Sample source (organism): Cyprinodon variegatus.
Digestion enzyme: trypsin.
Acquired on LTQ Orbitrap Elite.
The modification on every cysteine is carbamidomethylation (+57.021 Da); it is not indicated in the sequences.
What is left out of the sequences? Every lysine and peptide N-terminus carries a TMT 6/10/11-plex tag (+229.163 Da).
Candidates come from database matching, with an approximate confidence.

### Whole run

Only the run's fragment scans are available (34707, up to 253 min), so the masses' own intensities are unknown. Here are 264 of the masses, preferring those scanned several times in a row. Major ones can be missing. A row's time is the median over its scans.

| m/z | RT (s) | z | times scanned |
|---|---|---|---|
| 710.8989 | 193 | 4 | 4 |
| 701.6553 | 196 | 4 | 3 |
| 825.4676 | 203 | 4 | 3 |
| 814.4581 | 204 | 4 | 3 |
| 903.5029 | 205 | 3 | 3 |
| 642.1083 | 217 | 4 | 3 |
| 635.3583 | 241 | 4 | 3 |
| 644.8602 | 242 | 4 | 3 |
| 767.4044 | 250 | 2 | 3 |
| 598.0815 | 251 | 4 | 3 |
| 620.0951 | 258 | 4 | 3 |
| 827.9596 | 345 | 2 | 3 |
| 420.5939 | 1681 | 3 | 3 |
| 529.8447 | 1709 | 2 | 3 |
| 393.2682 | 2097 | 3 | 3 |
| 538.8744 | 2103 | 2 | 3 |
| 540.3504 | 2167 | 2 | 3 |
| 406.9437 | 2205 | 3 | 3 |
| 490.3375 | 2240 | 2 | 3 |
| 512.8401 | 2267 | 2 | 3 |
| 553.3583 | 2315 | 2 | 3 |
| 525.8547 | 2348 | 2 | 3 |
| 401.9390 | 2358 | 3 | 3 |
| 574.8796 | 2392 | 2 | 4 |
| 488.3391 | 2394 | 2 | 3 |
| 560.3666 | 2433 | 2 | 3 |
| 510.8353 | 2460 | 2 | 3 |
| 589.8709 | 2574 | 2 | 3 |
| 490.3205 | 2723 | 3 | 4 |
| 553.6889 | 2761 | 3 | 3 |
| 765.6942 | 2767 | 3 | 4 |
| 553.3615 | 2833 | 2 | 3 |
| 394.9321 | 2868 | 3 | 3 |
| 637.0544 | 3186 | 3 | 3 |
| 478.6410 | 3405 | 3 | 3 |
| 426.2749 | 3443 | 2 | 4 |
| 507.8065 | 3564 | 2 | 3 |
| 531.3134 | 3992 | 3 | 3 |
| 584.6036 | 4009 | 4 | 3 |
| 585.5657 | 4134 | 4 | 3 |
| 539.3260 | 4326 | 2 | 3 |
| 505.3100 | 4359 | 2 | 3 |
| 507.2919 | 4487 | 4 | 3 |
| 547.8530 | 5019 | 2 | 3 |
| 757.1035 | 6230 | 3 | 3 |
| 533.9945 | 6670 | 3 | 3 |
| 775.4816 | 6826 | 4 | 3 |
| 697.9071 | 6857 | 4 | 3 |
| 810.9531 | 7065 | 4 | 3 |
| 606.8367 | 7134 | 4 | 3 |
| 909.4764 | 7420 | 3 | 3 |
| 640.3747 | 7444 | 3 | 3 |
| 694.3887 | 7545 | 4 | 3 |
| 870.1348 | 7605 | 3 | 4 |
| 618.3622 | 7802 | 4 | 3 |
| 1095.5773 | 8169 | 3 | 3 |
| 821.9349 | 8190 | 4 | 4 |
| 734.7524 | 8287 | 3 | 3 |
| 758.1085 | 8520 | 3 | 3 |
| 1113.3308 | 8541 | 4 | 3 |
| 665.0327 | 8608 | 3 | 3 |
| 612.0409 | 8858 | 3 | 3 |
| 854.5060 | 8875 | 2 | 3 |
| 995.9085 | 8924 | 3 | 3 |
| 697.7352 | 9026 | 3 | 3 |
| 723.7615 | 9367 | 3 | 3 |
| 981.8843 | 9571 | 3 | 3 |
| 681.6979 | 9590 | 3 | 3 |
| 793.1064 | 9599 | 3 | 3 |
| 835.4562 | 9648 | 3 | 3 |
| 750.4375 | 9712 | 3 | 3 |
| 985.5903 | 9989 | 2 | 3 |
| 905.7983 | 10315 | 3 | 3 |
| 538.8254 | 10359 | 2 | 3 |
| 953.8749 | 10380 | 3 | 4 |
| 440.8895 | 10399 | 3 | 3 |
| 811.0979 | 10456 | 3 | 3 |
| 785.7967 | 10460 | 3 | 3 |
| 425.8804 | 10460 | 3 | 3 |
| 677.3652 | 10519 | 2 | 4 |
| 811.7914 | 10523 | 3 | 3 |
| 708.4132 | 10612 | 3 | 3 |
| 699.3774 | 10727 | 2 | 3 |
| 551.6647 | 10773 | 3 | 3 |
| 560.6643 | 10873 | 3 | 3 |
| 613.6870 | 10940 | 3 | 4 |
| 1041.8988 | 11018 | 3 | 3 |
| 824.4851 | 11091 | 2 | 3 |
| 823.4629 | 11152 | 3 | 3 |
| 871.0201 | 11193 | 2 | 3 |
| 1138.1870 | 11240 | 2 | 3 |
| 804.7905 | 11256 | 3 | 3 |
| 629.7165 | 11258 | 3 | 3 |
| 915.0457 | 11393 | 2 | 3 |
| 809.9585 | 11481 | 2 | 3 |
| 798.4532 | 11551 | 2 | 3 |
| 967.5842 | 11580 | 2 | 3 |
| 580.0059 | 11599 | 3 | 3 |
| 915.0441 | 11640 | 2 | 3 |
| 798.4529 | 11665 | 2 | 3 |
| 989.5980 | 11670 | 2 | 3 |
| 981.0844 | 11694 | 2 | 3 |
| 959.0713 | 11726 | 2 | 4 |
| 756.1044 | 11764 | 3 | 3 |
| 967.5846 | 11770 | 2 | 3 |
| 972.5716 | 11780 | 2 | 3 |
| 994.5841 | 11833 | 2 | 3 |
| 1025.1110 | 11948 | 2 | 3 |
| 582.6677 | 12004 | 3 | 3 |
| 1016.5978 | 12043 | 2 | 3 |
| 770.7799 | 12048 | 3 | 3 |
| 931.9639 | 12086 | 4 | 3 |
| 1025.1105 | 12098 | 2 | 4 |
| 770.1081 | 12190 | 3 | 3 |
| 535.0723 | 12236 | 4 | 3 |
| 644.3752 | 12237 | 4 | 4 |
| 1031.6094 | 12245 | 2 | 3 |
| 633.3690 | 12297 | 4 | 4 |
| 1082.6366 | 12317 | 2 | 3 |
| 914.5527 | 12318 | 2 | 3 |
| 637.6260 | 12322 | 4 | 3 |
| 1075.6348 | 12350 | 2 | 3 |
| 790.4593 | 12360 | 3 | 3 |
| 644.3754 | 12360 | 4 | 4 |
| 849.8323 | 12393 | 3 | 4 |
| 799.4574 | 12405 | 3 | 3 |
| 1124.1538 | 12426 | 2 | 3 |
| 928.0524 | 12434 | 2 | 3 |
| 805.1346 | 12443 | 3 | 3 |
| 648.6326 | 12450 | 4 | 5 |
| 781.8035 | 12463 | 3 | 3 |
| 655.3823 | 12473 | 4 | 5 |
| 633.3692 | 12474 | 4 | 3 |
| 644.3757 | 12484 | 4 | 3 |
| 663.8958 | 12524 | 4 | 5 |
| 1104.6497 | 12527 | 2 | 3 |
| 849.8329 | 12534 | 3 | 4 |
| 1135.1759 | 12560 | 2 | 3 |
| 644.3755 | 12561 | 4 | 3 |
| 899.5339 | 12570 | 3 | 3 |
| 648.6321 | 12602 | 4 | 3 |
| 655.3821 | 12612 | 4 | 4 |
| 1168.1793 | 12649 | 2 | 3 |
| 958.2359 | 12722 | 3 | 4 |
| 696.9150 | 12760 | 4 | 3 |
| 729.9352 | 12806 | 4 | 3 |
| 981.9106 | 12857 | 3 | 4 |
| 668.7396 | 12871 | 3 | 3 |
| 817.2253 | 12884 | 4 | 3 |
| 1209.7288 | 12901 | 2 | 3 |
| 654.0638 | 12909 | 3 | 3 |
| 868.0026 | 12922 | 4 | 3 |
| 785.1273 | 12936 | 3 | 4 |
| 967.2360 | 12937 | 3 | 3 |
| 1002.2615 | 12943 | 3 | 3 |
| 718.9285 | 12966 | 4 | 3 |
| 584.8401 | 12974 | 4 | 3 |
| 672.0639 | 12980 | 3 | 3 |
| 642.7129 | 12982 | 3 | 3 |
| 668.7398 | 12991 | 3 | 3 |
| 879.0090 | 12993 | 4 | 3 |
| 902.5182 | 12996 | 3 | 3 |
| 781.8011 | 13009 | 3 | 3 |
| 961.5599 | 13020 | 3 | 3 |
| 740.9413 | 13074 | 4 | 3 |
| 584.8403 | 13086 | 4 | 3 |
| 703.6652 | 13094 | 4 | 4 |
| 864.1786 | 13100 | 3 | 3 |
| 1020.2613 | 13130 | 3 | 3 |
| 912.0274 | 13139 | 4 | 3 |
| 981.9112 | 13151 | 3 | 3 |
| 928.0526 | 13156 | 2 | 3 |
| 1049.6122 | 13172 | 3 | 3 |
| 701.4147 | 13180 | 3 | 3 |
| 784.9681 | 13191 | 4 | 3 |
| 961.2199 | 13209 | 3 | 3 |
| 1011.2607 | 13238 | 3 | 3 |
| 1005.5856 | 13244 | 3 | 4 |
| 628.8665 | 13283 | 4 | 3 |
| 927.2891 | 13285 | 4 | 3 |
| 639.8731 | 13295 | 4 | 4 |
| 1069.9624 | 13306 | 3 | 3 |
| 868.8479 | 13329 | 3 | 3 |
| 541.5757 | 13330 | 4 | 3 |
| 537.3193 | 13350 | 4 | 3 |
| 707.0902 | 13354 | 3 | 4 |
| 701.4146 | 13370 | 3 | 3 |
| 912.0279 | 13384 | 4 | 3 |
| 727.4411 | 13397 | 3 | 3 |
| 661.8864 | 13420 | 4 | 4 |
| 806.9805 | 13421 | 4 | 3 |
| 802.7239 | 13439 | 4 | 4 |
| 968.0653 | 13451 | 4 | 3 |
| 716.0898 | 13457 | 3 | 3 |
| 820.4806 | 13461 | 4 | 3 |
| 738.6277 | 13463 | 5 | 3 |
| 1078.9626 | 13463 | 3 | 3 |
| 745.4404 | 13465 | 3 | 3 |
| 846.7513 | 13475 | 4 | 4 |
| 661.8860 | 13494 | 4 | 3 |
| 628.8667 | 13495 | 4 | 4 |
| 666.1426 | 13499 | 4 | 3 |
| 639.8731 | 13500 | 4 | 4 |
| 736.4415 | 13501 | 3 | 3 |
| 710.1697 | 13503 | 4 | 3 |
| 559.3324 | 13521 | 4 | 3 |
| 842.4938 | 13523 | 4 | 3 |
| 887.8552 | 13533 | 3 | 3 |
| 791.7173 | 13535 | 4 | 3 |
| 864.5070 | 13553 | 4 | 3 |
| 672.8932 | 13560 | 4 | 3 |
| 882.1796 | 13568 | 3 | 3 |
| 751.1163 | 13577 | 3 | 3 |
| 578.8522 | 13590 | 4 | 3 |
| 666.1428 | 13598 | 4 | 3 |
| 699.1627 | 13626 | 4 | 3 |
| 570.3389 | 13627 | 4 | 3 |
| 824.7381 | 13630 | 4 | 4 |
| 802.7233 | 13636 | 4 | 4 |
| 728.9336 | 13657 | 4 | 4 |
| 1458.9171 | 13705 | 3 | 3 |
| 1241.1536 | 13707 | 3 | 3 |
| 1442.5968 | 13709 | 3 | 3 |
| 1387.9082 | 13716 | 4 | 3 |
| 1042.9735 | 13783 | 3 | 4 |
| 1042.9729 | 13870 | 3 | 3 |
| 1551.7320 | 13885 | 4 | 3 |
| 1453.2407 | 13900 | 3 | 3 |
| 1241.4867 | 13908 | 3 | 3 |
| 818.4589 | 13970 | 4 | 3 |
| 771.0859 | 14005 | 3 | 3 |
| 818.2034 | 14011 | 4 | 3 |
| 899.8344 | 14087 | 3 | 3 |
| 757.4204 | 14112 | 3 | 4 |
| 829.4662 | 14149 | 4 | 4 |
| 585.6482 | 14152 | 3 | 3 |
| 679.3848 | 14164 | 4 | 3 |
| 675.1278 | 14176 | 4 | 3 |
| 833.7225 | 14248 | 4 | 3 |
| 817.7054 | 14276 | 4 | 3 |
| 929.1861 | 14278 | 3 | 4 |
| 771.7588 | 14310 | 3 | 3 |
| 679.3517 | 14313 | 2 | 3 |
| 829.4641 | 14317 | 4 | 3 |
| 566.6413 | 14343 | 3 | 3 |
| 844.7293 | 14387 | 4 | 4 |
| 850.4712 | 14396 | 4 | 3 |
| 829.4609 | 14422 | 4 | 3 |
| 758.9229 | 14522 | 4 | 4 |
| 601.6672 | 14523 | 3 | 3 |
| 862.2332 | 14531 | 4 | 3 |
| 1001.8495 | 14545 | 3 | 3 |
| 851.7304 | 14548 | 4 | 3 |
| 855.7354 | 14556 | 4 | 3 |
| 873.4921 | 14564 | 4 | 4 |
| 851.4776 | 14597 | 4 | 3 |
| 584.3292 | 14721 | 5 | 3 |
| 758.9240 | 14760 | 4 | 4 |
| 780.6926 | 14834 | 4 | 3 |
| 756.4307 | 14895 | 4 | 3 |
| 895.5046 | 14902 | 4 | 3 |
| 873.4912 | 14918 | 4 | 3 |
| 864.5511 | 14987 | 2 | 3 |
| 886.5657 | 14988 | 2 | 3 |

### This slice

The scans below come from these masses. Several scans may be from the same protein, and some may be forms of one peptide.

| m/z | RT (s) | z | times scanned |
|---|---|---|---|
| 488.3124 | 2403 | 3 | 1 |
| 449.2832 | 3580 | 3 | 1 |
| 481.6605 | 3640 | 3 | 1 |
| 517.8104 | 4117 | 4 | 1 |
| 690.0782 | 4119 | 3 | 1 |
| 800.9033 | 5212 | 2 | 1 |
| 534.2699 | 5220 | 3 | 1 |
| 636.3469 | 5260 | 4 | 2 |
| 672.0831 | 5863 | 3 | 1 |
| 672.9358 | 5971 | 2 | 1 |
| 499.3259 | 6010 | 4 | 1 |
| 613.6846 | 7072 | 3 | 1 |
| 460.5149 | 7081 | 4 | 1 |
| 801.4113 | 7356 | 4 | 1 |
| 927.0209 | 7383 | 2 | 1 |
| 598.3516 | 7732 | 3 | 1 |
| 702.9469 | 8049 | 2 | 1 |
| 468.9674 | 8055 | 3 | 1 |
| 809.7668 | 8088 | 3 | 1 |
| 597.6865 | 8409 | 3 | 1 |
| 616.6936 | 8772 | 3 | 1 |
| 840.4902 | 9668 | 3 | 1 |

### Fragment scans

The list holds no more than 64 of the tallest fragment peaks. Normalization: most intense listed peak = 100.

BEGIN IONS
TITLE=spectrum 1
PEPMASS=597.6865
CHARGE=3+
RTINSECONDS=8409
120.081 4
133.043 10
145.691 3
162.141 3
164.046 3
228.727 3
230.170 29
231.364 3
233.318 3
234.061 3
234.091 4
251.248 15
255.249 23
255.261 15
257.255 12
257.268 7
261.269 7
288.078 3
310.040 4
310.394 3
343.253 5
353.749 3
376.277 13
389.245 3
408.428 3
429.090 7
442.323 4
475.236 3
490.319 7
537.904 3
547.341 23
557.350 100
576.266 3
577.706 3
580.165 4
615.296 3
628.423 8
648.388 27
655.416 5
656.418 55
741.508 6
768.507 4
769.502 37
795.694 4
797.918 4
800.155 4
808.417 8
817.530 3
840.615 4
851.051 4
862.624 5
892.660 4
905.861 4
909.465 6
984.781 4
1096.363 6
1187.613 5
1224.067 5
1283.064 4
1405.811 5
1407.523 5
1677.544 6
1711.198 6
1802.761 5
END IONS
Peptide call: LVDVIITCTGNK (0.99)
Interpreted peaks: 376.277 = y1; 490.319 = y2; 547.341 = y3; 648.388 = y4; 808.417 = y5; 909.465 = y6; 343.253 = b1; 442.323 = b2; 557.350 = b3; 656.418 = b4; 769.502 = b5; 628.423 = a4; 741.508 = a5; 133.043 = immonium C(cam); 230.170 = cleaved tag

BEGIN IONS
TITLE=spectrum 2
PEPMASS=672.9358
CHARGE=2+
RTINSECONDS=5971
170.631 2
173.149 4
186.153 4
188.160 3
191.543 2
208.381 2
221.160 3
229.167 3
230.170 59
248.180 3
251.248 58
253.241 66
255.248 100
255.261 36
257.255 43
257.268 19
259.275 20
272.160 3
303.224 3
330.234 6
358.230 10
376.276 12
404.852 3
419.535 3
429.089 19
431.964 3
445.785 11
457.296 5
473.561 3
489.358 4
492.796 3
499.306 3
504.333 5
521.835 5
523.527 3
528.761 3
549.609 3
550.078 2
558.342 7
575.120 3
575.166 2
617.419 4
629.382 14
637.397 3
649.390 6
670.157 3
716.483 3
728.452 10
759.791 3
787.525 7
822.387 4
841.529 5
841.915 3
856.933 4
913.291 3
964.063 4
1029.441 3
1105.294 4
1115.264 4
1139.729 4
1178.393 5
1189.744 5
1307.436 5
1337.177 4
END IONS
Peptide call: QSLAVLQK (0.90)
Interpreted peaks: 376.276 = y1; 504.333 = y2; 617.419 = y3; 716.483 = y4; 787.525 = y5; 358.230 = b1; 558.342 = b3; 629.382 = b4; 728.452 = b5; 841.529 = b6; 330.234 = a1; 230.170 = cleaved tag

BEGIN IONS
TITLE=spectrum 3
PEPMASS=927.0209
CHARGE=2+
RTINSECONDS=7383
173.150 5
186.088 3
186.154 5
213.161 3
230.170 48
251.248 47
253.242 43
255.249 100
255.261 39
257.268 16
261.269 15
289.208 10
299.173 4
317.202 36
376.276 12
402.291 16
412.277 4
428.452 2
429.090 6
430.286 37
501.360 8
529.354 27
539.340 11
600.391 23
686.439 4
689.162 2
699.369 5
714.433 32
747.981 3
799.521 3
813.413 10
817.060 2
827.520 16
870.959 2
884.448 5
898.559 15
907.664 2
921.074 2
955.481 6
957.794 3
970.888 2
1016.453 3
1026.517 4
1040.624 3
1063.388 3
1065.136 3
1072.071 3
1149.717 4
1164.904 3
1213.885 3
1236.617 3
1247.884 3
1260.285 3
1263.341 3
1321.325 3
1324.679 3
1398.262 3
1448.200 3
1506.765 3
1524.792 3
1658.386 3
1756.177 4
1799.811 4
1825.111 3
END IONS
Peptide call: SLVANLAAANCYK (0.99)
Interpreted peaks: 376.276 = y1; 539.340 = y2; 699.369 = y3; 813.413 = y4; 884.448 = y5; 955.481 = y6; 1026.517 = y7; 1324.679 = y10; 317.202 = b1; 430.286 = b2; 529.354 = b3; 600.391 = b4; 714.433 = b5; 827.520 = b6; 898.559 = b7; 1040.624 = b9; 1236.617 = y9-17; 412.277 = b2-18; 289.208 = a1; 402.291 = a2; 501.360 = a3; 686.439 = a5; 799.521 = a6; 186.088 = int. AN; 213.161 = int. LV; 299.173 = int. ANL; 230.170 = cleaved tag

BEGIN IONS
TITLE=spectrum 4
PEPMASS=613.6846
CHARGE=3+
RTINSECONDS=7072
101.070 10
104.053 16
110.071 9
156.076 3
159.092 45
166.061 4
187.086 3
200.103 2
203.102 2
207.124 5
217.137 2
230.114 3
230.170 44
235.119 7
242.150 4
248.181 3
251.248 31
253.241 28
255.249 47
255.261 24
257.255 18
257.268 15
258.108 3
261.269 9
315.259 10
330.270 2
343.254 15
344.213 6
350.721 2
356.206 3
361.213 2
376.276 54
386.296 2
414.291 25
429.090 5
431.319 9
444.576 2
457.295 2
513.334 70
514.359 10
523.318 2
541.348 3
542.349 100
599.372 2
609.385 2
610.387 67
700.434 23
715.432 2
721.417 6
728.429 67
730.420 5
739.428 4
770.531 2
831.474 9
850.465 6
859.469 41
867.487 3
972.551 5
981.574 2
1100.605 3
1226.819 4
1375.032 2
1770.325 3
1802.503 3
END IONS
Peptide call: IAQWMIQEPHK (0.99)
Interpreted peaks: 376.276 = y1; 513.334 = y2; 610.387 = y3; 739.428 = y4; 867.487 = y5; 343.254 = b1; 414.291 = b2; 542.349 = b3; 728.429 = b4; 859.469 = b5; 972.551 = b6; 1100.605 = b7; 721.417 = y4-18; 361.213 = y4-18^2+; 850.465 = y5-17; 315.259 = a1; 386.296 = a2; 514.359 = a3; 700.434 = a4; 831.474 = a5; 200.103 = int. AQ; 207.124 = int. PH-28; 230.114 = int. QE-28; 235.119 = int. PH; 242.150 = int. IQ; 258.108 = int. QE; 101.070 = immonium Q; 104.053 = immonium M; 110.071 = immonium H; 159.092 = immonium W; 230.170 = cleaved tag

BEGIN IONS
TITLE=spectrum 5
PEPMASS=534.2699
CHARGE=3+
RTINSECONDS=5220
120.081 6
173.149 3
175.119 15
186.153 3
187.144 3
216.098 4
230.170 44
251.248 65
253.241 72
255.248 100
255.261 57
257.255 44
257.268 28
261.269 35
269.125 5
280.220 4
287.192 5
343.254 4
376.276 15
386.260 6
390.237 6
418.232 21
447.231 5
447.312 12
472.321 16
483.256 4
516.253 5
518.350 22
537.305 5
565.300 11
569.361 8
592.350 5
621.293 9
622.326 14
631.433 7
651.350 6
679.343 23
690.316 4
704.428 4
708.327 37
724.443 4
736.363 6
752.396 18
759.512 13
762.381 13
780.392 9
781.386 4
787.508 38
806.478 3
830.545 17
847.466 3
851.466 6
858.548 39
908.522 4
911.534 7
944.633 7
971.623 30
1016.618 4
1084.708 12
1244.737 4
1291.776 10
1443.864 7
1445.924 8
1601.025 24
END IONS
Peptide call: GMFGGTISSSGSQR (0.99)
Interpreted peaks: 175.119 = y1; 447.231 = y4; 621.293 = y6; 708.327 = y7; 287.192 = b1; 418.232 = b2; 565.300 = b3; 622.326 = b4; 679.343 = b5; 780.392 = b6; 516.253 = y5-18; 690.316 = y7-18; 762.381 = b6-18; 390.237 = a2; 537.305 = a3; 651.350 = a5; 752.396 = a6; 120.081 = immonium F; 230.170 = cleaved tag
Apparently also in the isolation window: KAEALIAAK, 3+, precursor 534.69. Ions: 376.276 = y1; 447.312 = y2; 518.350 = y3; 631.433 = y4; 787.508 = b3; 858.548 = b4; 971.623 = b5; 1084.708 = b6

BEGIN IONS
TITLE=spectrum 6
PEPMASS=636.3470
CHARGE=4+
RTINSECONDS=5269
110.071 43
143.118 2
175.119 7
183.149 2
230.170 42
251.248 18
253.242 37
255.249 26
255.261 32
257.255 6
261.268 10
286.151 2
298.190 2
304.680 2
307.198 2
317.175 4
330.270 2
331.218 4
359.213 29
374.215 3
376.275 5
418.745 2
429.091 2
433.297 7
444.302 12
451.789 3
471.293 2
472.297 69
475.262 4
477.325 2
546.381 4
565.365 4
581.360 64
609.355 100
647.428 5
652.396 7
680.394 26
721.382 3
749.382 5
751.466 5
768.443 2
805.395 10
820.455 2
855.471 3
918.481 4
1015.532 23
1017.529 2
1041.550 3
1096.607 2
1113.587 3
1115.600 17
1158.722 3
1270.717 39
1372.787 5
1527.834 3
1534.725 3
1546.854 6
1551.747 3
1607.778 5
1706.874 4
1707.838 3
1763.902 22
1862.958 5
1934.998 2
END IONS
Peptide call: EIHAVGCSSKPLGSWTAQR (0.99)
Interpreted peaks: 175.119 = y1; 374.215 = y3; 475.262 = y4; 805.395 = y7; 918.481 = y8; 1015.532 = y9; 1372.787 = y10; 1546.854 = y12; 1706.874 = y13; 1763.902 = y14; 1862.958 = y15; 359.213 = b1; 472.297 = b2; 609.355 = b3; 680.394 = b4; 418.745 = b6^2+; 1527.834 = b10; 286.151 = y2-17; 331.218 = a1; 444.302 = a2; 581.360 = a3; 652.396 = a4; 110.071 = immonium H; 230.170 = cleaved tag

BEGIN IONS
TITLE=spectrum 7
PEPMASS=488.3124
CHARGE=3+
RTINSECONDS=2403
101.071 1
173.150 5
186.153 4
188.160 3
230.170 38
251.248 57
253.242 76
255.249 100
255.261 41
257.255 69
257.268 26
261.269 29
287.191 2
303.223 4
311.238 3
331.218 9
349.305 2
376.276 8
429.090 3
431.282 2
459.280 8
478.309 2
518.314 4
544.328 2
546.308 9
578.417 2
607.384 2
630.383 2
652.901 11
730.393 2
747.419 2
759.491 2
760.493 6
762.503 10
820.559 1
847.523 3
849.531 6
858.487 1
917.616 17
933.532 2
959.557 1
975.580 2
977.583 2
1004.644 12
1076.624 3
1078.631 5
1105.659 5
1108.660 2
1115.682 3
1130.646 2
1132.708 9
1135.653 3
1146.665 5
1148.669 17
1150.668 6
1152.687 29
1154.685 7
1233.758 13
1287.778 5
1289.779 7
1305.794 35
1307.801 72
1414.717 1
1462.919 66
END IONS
Peptide call: TQSPSKK (0.90)
Interpreted peaks: 376.276 = y1; 820.559 = y3; 917.616 = y4; 1004.644 = y5; 1132.708 = y6; 331.218 = b1; 459.280 = b2; 546.308 = b3; 730.393 = b5; 544.328 = b6^2+; 1115.682 = y6-17; 303.223 = a1; 431.282 = a2; 518.314 = a3; 1462.919 = precursor; 101.071 = immonium Q; 230.170 = cleaved tag

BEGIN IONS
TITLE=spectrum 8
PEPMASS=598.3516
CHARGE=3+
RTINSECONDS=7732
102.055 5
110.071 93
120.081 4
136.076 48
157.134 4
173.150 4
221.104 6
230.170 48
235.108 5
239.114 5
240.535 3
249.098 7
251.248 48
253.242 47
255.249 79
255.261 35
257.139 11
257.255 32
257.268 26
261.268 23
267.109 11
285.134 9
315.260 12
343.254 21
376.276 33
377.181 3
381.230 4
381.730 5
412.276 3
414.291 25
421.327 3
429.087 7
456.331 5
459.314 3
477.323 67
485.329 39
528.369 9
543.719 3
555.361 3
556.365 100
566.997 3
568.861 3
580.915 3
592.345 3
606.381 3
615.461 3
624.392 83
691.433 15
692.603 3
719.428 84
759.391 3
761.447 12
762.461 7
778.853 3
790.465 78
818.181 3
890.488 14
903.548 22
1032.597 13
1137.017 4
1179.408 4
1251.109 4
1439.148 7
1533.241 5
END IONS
Peptide call: LAAAYALEHFTK (0.99)
Interpreted peaks: 376.276 = y1; 477.323 = y2; 624.392 = y3; 761.447 = y4; 381.230 = y4^2+; 890.488 = y5; 343.254 = b1; 414.291 = b2; 485.329 = b3; 556.365 = b4; 719.428 = b5; 790.465 = b6; 903.548 = b7; 1032.597 = b8; 459.314 = y2-18; 606.381 = y3-18; 315.260 = a1; 528.369 = a4; 691.433 = a5; 592.345 = precursor-18^3+; 235.108 = int. AY; 239.114 = int. EH-28; 249.098 = int. EH-18; 257.139 = int. HF-28; 267.109 = int. EH; 285.134 = int. HF; 377.181 = int. AAAY; 102.055 = immonium E; 110.071 = immonium H; 120.081 = immonium F; 136.076 = immonium Y; 230.170 = cleaved tag

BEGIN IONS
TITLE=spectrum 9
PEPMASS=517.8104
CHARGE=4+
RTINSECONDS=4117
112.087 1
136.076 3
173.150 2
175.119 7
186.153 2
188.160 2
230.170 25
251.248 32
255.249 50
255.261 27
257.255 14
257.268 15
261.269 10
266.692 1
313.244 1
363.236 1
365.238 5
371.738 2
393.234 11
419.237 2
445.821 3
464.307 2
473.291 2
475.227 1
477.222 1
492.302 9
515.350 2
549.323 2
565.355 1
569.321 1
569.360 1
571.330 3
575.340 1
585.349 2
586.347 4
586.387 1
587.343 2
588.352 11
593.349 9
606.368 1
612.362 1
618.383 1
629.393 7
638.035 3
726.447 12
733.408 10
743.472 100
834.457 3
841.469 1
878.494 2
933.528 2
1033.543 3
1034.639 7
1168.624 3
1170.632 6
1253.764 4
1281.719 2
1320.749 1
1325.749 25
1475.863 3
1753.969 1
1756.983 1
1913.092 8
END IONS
Peptide call: YVTPYKDPNKR (0.99)
Interpreted peaks: 175.119 = y1; 266.692 = y2^2+; 743.472 = y4; 1475.863 = y8; 393.234 = b1; 492.302 = b2; 593.349 = b3; 1325.749 = b7; 515.350 = y2-17; 629.393 = y3-17; 726.447 = y4-17; 841.469 = y5-17; 575.340 = b3-18; 365.238 = a1; 464.307 = a2; 565.355 = a3; 473.291 = int. KD; 569.360 = int. PNK; 618.383 = int. PYK; 733.408 = int. PYKD; 112.087 = immonium R-17; 136.076 = immonium Y; 230.170 = cleaved tag

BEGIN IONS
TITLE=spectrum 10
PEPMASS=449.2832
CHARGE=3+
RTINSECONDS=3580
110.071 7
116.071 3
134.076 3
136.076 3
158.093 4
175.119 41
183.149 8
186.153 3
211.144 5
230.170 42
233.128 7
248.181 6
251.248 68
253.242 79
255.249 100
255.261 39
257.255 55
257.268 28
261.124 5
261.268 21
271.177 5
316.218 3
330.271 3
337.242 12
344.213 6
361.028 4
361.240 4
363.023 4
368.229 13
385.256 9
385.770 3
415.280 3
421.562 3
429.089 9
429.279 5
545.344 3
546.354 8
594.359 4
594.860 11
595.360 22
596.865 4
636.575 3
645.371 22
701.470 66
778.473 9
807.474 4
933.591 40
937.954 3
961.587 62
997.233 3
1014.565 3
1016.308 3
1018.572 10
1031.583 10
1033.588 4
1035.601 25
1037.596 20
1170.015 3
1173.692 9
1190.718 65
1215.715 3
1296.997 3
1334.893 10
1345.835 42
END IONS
Peptide call: NKPYPIR (0.50)
Interpreted peaks: 175.119 = y1; 385.256 = y3; 645.371 = y5; 344.213 = b1; 701.470 = b2; 961.587 = b4; 158.093 = y1-17; 271.177 = y2-17; 368.229 = y3-17; 316.218 = a1; 933.591 = a4; 1345.835 = precursor; 136.076 = immonium Y; 230.170 = cleaved tag

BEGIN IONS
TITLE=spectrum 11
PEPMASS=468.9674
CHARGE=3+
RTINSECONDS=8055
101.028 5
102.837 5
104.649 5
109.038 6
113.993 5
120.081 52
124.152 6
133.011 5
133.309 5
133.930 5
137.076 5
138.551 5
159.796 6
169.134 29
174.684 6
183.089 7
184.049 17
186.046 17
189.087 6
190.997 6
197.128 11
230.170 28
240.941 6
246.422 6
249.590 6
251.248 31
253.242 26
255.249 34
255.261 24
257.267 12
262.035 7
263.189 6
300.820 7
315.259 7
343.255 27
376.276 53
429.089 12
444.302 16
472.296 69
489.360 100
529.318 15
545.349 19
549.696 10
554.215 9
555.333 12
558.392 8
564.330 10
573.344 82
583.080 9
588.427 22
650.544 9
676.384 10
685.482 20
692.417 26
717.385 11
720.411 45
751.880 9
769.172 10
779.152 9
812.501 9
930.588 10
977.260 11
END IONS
Peptide call: IETFPVLK (0.99)
Interpreted peaks: 376.276 = y1; 489.360 = y2; 588.427 = y3; 685.482 = y4; 343.255 = b1; 472.296 = b2; 573.344 = b3; 720.411 = b4; 555.333 = b3-18; 315.259 = a1; 444.302 = a2; 545.349 = a3; 692.417 = a4; 169.134 = int. PV-28; 197.128 = int. PV; 120.081 = immonium F; 230.170 = cleaved tag

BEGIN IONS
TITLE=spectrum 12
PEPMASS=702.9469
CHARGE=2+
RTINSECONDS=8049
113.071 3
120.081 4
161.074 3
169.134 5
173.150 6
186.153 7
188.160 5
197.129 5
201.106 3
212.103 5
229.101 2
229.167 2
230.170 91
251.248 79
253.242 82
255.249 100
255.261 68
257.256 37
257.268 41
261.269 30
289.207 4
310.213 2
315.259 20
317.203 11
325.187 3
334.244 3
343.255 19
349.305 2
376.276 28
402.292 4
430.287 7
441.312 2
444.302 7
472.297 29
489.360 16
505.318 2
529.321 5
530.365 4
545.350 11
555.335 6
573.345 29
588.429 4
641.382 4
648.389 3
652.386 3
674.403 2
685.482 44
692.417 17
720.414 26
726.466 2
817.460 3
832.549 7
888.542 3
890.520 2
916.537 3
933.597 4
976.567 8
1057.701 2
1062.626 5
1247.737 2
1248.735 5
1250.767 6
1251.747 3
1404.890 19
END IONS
Same neutral mass as scan 11, in a different charge state and at about the same time. The peaks in common include that scan's b1, b2, b3, b4, y1, y2, y3 and y4.
Peptide call: IETFPVLK (0.99)
Interpreted peaks: 376.276 = y1; 489.360 = y2; 588.429 = y3; 685.482 = y4; 832.549 = y5; 933.597 = y6; 343.255 = b1; 472.297 = b2; 573.345 = b3; 720.414 = b4; 817.460 = b5; 916.537 = b6; 555.335 = b3-18; 315.259 = a1; 444.302 = a2; 545.350 = a3; 692.417 = a4; 888.542 = a6; 1404.890 = precursor; 310.213 = int. PVL; 120.081 = immonium F; 230.170 = cleaved tag

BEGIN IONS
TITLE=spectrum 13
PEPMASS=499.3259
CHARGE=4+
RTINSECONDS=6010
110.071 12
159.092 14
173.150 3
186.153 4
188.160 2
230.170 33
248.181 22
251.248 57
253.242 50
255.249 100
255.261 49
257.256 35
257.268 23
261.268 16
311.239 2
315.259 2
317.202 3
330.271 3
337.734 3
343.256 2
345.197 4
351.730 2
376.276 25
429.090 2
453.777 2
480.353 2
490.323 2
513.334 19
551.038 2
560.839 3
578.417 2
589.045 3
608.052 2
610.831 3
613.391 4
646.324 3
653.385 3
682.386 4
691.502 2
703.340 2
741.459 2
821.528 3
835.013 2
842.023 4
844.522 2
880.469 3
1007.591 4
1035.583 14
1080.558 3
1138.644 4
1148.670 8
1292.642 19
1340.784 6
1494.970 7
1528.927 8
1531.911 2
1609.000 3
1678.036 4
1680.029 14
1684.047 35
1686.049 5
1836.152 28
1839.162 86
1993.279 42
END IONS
Peptide call: DKFGEILKK (0.90)
Interpreted peaks: 376.276 = y1; 480.353 = y4^2+; 345.197 = b1; 351.730 = b2^2+; 453.777 = b4^2+; 1035.583 = b5; 1148.670 = b6; 317.202 = a1; 821.528 = a3; 1007.591 = a5; 230.170 = cleaved tag

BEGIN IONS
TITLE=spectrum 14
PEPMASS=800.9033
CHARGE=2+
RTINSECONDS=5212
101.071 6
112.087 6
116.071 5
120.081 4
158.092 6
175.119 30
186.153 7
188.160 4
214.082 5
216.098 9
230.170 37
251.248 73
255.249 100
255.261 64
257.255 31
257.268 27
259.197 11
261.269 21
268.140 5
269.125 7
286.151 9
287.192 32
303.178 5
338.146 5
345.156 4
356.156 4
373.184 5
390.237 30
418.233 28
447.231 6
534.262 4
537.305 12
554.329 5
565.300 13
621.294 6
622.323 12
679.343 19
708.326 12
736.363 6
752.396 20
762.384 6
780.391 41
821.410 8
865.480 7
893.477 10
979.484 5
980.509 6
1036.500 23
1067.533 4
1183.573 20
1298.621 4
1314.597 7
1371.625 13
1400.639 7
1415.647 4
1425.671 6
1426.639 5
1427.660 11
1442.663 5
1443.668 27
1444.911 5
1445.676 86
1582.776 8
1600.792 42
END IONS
The same neutral mass as scan 5, in a different charge state and at about the same time. Recurring here: scan 5's b3, b4, b5, b6, y1, y4, y6 and y7.
Peptide call: GMFGGTISSSGSQR (0.99)
Interpreted peaks: 175.119 = y1; 303.178 = y2; 447.231 = y4; 534.262 = y5; 621.294 = y6; 708.326 = y7; 821.410 = y8; 979.484 = y10; 1036.500 = y11; 1183.573 = y12; 1314.597 = y13; 287.192 = b1; 418.233 = b2; 565.300 = b3; 622.323 = b4; 679.343 = b5; 780.391 = b6; 893.477 = b7; 980.509 = b8; 1067.533 = b9; 1298.621 = b12; 158.092 = y1-17; 286.151 = y2-17; 373.184 = y3-17; 762.384 = b6-18; 259.197 = a1; 390.237 = a2; 537.305 = a3; 752.396 = a6; 865.480 = a7; 1600.792 = precursor; 216.098 = int. GGT; 101.071 = immonium Q; 112.087 = immonium R-17; 120.081 = immonium F; 230.170 = cleaved tag

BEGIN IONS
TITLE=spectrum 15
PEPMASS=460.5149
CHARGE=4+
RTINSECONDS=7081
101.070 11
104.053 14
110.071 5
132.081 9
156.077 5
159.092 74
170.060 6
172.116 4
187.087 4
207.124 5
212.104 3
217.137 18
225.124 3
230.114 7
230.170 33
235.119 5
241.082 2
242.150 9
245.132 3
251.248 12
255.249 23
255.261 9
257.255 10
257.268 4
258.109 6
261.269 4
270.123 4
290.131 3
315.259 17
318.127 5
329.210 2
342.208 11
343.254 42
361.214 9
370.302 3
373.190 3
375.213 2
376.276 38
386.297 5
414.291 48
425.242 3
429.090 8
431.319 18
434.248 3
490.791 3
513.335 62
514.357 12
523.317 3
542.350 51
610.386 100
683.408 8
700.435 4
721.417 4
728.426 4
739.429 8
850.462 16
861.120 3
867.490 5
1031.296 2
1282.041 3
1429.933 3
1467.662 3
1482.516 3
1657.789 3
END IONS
Same neutral mass as scan 4, in a different charge state and at about the same time. Recurring here: scan 4's b2, b3, b4, y1, y2, y3, y4 and y5.
Peptide call: IAQWMIQEPHK (0.99)
Interpreted peaks: 376.276 = y1; 513.335 = y2; 610.386 = y3; 739.429 = y4; 867.490 = y5; 434.248 = y5^2+; 490.791 = y6^2+; 343.254 = b1; 414.291 = b2; 542.350 = b3; 728.426 = b4; 721.417 = y4-18; 361.214 = y4-18^2+; 850.462 = y5-17; 425.242 = y5-18^2+; 315.259 = a1; 386.297 = a2; 514.357 = a3; 700.435 = a4; 207.124 = int. PH-28; 217.137 = int. MI-28; 230.114 = int. QE-28; 235.119 = int. PH; 242.150 = int. IQ; 245.132 = int. MI; 258.109 = int. QE; 290.131 = int. WM-28; 318.127 = int. WM; 373.190 = int. MIQ; 101.070 = immonium Q; 104.053 = immonium M; 110.071 = immonium H; 159.092 = immonium W; 230.170 = cleaved tag

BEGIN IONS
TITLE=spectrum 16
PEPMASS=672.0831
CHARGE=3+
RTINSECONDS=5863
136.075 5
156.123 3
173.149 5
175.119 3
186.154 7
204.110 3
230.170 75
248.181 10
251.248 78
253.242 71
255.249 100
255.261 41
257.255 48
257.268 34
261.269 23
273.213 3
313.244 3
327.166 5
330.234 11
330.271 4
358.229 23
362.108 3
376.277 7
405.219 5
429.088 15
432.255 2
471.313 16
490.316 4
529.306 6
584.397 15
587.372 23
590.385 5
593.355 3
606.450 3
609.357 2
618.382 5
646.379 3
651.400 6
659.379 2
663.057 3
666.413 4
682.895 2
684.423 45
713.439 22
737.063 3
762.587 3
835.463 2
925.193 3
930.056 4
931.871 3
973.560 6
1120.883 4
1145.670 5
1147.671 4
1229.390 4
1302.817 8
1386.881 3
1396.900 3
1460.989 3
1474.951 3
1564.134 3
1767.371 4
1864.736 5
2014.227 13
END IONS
Peptide call: QLLEPYKPPNK (0.99)
Interpreted peaks: 376.277 = y1; 490.316 = y2; 587.372 = y3; 684.423 = y4; 651.400 = y7^2+; 358.229 = b1; 471.313 = b2; 584.397 = b3; 713.439 = b4; 973.560 = b6; 330.234 = a1; 666.413 = precursor-17^3+; 2014.227 = precursor; 618.382 = int. PYK; 136.075 = immonium Y; 230.170 = cleaved tag

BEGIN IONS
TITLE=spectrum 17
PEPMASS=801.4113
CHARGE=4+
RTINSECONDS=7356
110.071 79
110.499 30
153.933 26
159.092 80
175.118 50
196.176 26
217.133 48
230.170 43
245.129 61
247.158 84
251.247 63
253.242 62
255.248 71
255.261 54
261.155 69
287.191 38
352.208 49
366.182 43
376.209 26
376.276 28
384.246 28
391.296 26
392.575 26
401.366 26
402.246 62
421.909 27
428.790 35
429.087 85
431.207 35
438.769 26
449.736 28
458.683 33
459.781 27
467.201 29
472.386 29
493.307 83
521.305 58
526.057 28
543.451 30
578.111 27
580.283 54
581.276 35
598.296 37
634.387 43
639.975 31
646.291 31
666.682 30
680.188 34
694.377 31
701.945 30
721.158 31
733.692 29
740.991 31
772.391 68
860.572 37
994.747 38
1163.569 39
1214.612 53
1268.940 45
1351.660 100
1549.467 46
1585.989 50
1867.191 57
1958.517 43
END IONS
Peptide call: GPHLSQSDGSIPFWIHSGNAIPSADQVR (0.90)
Interpreted peaks: 175.118 = y1; 402.246 = y3; 772.391 = y7; 1214.612 = y12; 1351.660 = y13; 287.191 = b1; 384.246 = b2; 521.305 = b3; 261.155 = b3^2+; 634.387 = b4; 598.296 = b10^2+; 352.208 = b5-18^2+; 493.307 = a3; 431.207 = int. PFW; 110.071 = immonium H; 159.092 = immonium W; 230.170 = cleaved tag

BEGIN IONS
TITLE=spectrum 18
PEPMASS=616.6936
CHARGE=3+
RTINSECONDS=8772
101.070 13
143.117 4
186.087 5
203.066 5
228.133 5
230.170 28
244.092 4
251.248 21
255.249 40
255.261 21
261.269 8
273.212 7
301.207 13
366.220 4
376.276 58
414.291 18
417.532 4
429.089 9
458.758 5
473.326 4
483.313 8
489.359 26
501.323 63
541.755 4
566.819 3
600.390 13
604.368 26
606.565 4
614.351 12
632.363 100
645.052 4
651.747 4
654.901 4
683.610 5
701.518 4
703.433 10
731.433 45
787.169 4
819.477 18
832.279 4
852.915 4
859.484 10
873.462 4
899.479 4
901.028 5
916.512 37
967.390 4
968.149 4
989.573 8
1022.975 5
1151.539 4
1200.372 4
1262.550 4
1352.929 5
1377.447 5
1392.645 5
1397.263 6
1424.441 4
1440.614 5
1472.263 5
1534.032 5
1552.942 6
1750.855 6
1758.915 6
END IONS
Peptide call: ALSMVQGLSDQLK (0.99)
Interpreted peaks: 376.276 = y1; 489.359 = y2; 819.477 = y5; 301.207 = b1; 414.291 = b2; 501.323 = b3; 632.363 = b4; 731.433 = b5; 859.484 = b6; 916.512 = b7; 600.390 = y3-17; 483.313 = b3-18; 614.351 = b4-18; 899.479 = b7-17; 273.212 = a1; 473.326 = a3; 604.368 = a4; 703.433 = a5; 186.087 = int. QG; 203.066 = int. SD; 228.133 = int. VQ; 244.092 = int. DQ; 101.070 = immonium Q; 230.170 = cleaved tag

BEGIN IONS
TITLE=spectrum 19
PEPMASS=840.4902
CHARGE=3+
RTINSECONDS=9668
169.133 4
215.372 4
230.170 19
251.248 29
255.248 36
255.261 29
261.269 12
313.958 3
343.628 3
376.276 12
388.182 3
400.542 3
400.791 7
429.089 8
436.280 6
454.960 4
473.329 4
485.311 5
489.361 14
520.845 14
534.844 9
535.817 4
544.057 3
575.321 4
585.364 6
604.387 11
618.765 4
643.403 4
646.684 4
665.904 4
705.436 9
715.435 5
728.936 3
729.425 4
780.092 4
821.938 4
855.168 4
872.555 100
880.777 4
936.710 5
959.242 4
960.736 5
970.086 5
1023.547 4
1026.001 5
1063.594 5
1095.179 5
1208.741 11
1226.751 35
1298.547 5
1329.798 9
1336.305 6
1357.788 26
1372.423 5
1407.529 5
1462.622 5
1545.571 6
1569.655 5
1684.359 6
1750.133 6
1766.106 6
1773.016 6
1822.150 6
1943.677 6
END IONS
Peptide call: GKIDPVTGMVMNLTDLK (0.99)
Interpreted peaks: 376.276 = y1; 489.361 = y2; 604.387 = y3; 705.436 = y4; 1063.594 = y7; 872.555 = b4; 485.311 = b5^2+; 534.844 = b6^2+; 585.364 = b7^2+; 1226.751 = b8; 1357.788 = b9; 728.936 = b10^2+; 1208.741 = b8-18; 1329.798 = a9; 230.170 = cleaved tag

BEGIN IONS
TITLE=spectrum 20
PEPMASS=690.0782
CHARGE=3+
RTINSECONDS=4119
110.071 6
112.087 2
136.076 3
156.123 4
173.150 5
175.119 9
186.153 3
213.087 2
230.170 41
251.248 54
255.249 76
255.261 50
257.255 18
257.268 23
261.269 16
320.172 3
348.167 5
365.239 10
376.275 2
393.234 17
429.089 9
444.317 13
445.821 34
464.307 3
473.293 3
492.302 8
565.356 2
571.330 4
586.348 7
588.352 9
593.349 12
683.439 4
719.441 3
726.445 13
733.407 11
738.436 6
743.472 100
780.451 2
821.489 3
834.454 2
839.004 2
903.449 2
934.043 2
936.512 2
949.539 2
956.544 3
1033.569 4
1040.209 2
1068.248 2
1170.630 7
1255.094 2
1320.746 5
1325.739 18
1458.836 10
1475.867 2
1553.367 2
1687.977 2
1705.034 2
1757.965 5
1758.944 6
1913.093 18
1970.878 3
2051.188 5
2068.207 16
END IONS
Same neutral mass as scan 9, in a different charge state and at about the same time. The peaks in common include scan 9's b1, b2, b3, b7, y1, y4 and y8.
Peptide call: YVTPYKDPNKR (0.98)
Interpreted peaks: 175.119 = y1; 743.472 = y4; 1475.867 = y8; 738.436 = y8^2+; 393.234 = b1; 492.302 = b2; 593.349 = b3; 1325.739 = b7; 726.445 = y4-17; 1458.836 = y8-17; 780.451 = y9-17^2+; 365.239 = a1; 464.307 = a2; 565.356 = a3; 2068.207 = precursor; 733.407 = int. PYKD; 112.087 = immonium R-17; 136.076 = immonium Y; 230.170 = cleaved tag

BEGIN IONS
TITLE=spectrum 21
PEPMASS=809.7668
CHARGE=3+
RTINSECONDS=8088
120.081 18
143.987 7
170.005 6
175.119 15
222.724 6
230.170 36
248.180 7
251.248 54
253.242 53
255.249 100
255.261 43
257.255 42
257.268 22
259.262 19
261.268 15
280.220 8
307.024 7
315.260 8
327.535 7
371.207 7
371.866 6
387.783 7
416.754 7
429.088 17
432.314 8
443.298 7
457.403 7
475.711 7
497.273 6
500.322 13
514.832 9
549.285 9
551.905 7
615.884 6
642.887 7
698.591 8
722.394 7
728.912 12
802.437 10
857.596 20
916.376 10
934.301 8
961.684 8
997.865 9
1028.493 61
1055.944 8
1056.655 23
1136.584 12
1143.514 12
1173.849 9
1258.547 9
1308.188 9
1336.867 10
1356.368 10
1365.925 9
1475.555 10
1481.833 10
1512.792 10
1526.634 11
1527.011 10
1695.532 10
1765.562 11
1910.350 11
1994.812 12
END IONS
Peptide call: KLGQNGLDN(deam)GFAMFSNVR (0.99)
Interpreted peaks: 175.119 = y1; 1028.493 = y9; 1143.514 = y10; 1258.547 = y11; 443.298 = b4^2+; 500.322 = b5^2+; 1056.655 = b6; 642.887 = b8^2+; 728.912 = b10^2+; 802.437 = b11^2+; 371.207 = y3-17; 120.081 = immonium F; 230.170 = cleaved tag

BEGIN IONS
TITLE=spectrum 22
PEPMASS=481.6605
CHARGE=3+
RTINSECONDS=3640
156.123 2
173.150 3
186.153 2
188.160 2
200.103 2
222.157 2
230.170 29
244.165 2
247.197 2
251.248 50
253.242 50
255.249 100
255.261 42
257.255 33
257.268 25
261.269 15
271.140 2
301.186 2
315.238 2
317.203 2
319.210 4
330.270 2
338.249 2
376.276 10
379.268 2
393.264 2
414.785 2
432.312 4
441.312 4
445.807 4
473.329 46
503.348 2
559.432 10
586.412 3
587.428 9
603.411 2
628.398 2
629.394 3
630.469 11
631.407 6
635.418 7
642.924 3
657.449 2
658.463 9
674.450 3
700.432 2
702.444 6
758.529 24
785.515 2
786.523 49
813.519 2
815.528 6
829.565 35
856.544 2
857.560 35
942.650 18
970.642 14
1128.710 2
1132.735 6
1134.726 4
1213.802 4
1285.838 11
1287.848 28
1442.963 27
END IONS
Peptide call: KAQALPK (0.99)
Interpreted peaks: 376.276 = y1; 473.329 = y2; 586.412 = y3; 657.449 = y4; 785.515 = y5; 856.544 = y6; 587.428 = b1; 658.463 = b2; 786.523 = b3; 857.560 = b4; 970.642 = b5; 559.432 = a1; 630.469 = a2; 758.529 = a3; 829.565 = a4; 942.650 = a5; 1442.963 = precursor; 271.140 = int. AQA; 230.170 = cleaved tag

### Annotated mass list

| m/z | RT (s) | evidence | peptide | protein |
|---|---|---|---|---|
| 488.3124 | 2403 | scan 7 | TQSPSKK | Adenosine kinase (A0A3Q2DBL2) |
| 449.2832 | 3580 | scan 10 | NKPYPIR (only a guess) | Lectin, mannose-binding, 1 (A0A3Q2E995), if the peptide is right |
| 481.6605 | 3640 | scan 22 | KAQALPK | Adenosine kinase (A0A3Q2DBL2) |
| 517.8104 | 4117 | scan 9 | YVTPYKDPNKR | Acyl-coenzyme A oxidase (A0A3Q2GIA7) |
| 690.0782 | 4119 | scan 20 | YVTPYKDPNKR | Acyl-coenzyme A oxidase (A0A3Q2GIA7) |
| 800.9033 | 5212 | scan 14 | GMFGGTISSSGSQR | Acyl-coenzyme A oxidase (A0A3Q2GIA7) |
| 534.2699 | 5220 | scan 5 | GMFGGTISSSGSQR | Acyl-coenzyme A oxidase (A0A3Q2GIA7) |
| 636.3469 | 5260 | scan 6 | EIHAVGCSSKPLGSWTAQR | Acyl-coenzyme A oxidase (A0A3Q2GIA7) |
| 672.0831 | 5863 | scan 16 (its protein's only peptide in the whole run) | QLLEPYKPPNK | ASNA1 (rests on one peptide) |
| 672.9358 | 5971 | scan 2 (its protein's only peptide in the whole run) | QSLAVLQK | Hsp70-binding protein 1 (A0A3Q2FK14) (rests on one peptide) |
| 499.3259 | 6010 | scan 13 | DKFGEILKK | Adenosine kinase (A0A3Q2DBL2) |
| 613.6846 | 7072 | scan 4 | IAQWMIQEPHK | Adenosine kinase (A0A3Q2DBL2) |
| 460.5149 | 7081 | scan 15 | IAQWMIQEPHK | Adenosine kinase (A0A3Q2DBL2) |
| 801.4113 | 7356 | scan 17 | GPHLSQSDGSIPFWIHSGNAIPSADQVR | Lectin, mannose-binding, 1 (A0A3Q2E995) |
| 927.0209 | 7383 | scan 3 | SLVANLAAANCYK | Adenosine kinase (A0A3Q2DBL2) |
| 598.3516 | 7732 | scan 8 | LAAAYALEHFTK | Acyl-coenzyme A oxidase (A0A3Q2GIA7) |
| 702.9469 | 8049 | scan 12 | IETFPVLK | Adenosine kinase (A0A3Q2DBL2) |
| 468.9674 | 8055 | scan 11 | IETFPVLK | Adenosine kinase (A0A3Q2DBL2) |
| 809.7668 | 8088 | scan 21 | KLGQNGLDN(deam)GFAMFSNVR | Acyl-coenzyme A oxidase (A0A3Q2GIA7) |
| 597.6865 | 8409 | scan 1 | LVDVIITCTGNK | Adenosylhomocysteinase like 1 (A0A3Q2CCV2) |
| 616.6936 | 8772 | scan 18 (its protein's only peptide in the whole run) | ALSMVQGLSDQLK | Perilipin (A0A3Q2DS47) (rests on one peptide) |
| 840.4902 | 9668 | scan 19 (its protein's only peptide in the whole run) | GKIDPVTGMVMNLTDLK | 6-pyruvoyl tetrahydrobiopterin synthase (A0A3Q2ECT9) (rests on one peptide) |

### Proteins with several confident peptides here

- Scans 3, 4, 7, 11, 12, 13, 15 and 22: 6 peptides of Adenosine kinase (A0A3Q2DBL2). These scans cover residues 19-25, 98-108, 119-127, 159-171, 273-279 and 305-312 of its 371 residues.
- Scans 5, 6, 8, 9, 14, 20 and 21: 5 peptides of Acyl-coenzyme A oxidase (A0A3Q2GIA7). These scans cover residues 88-101, 212-229, 248-258, 322-333 and 361-379 of its 643 residues.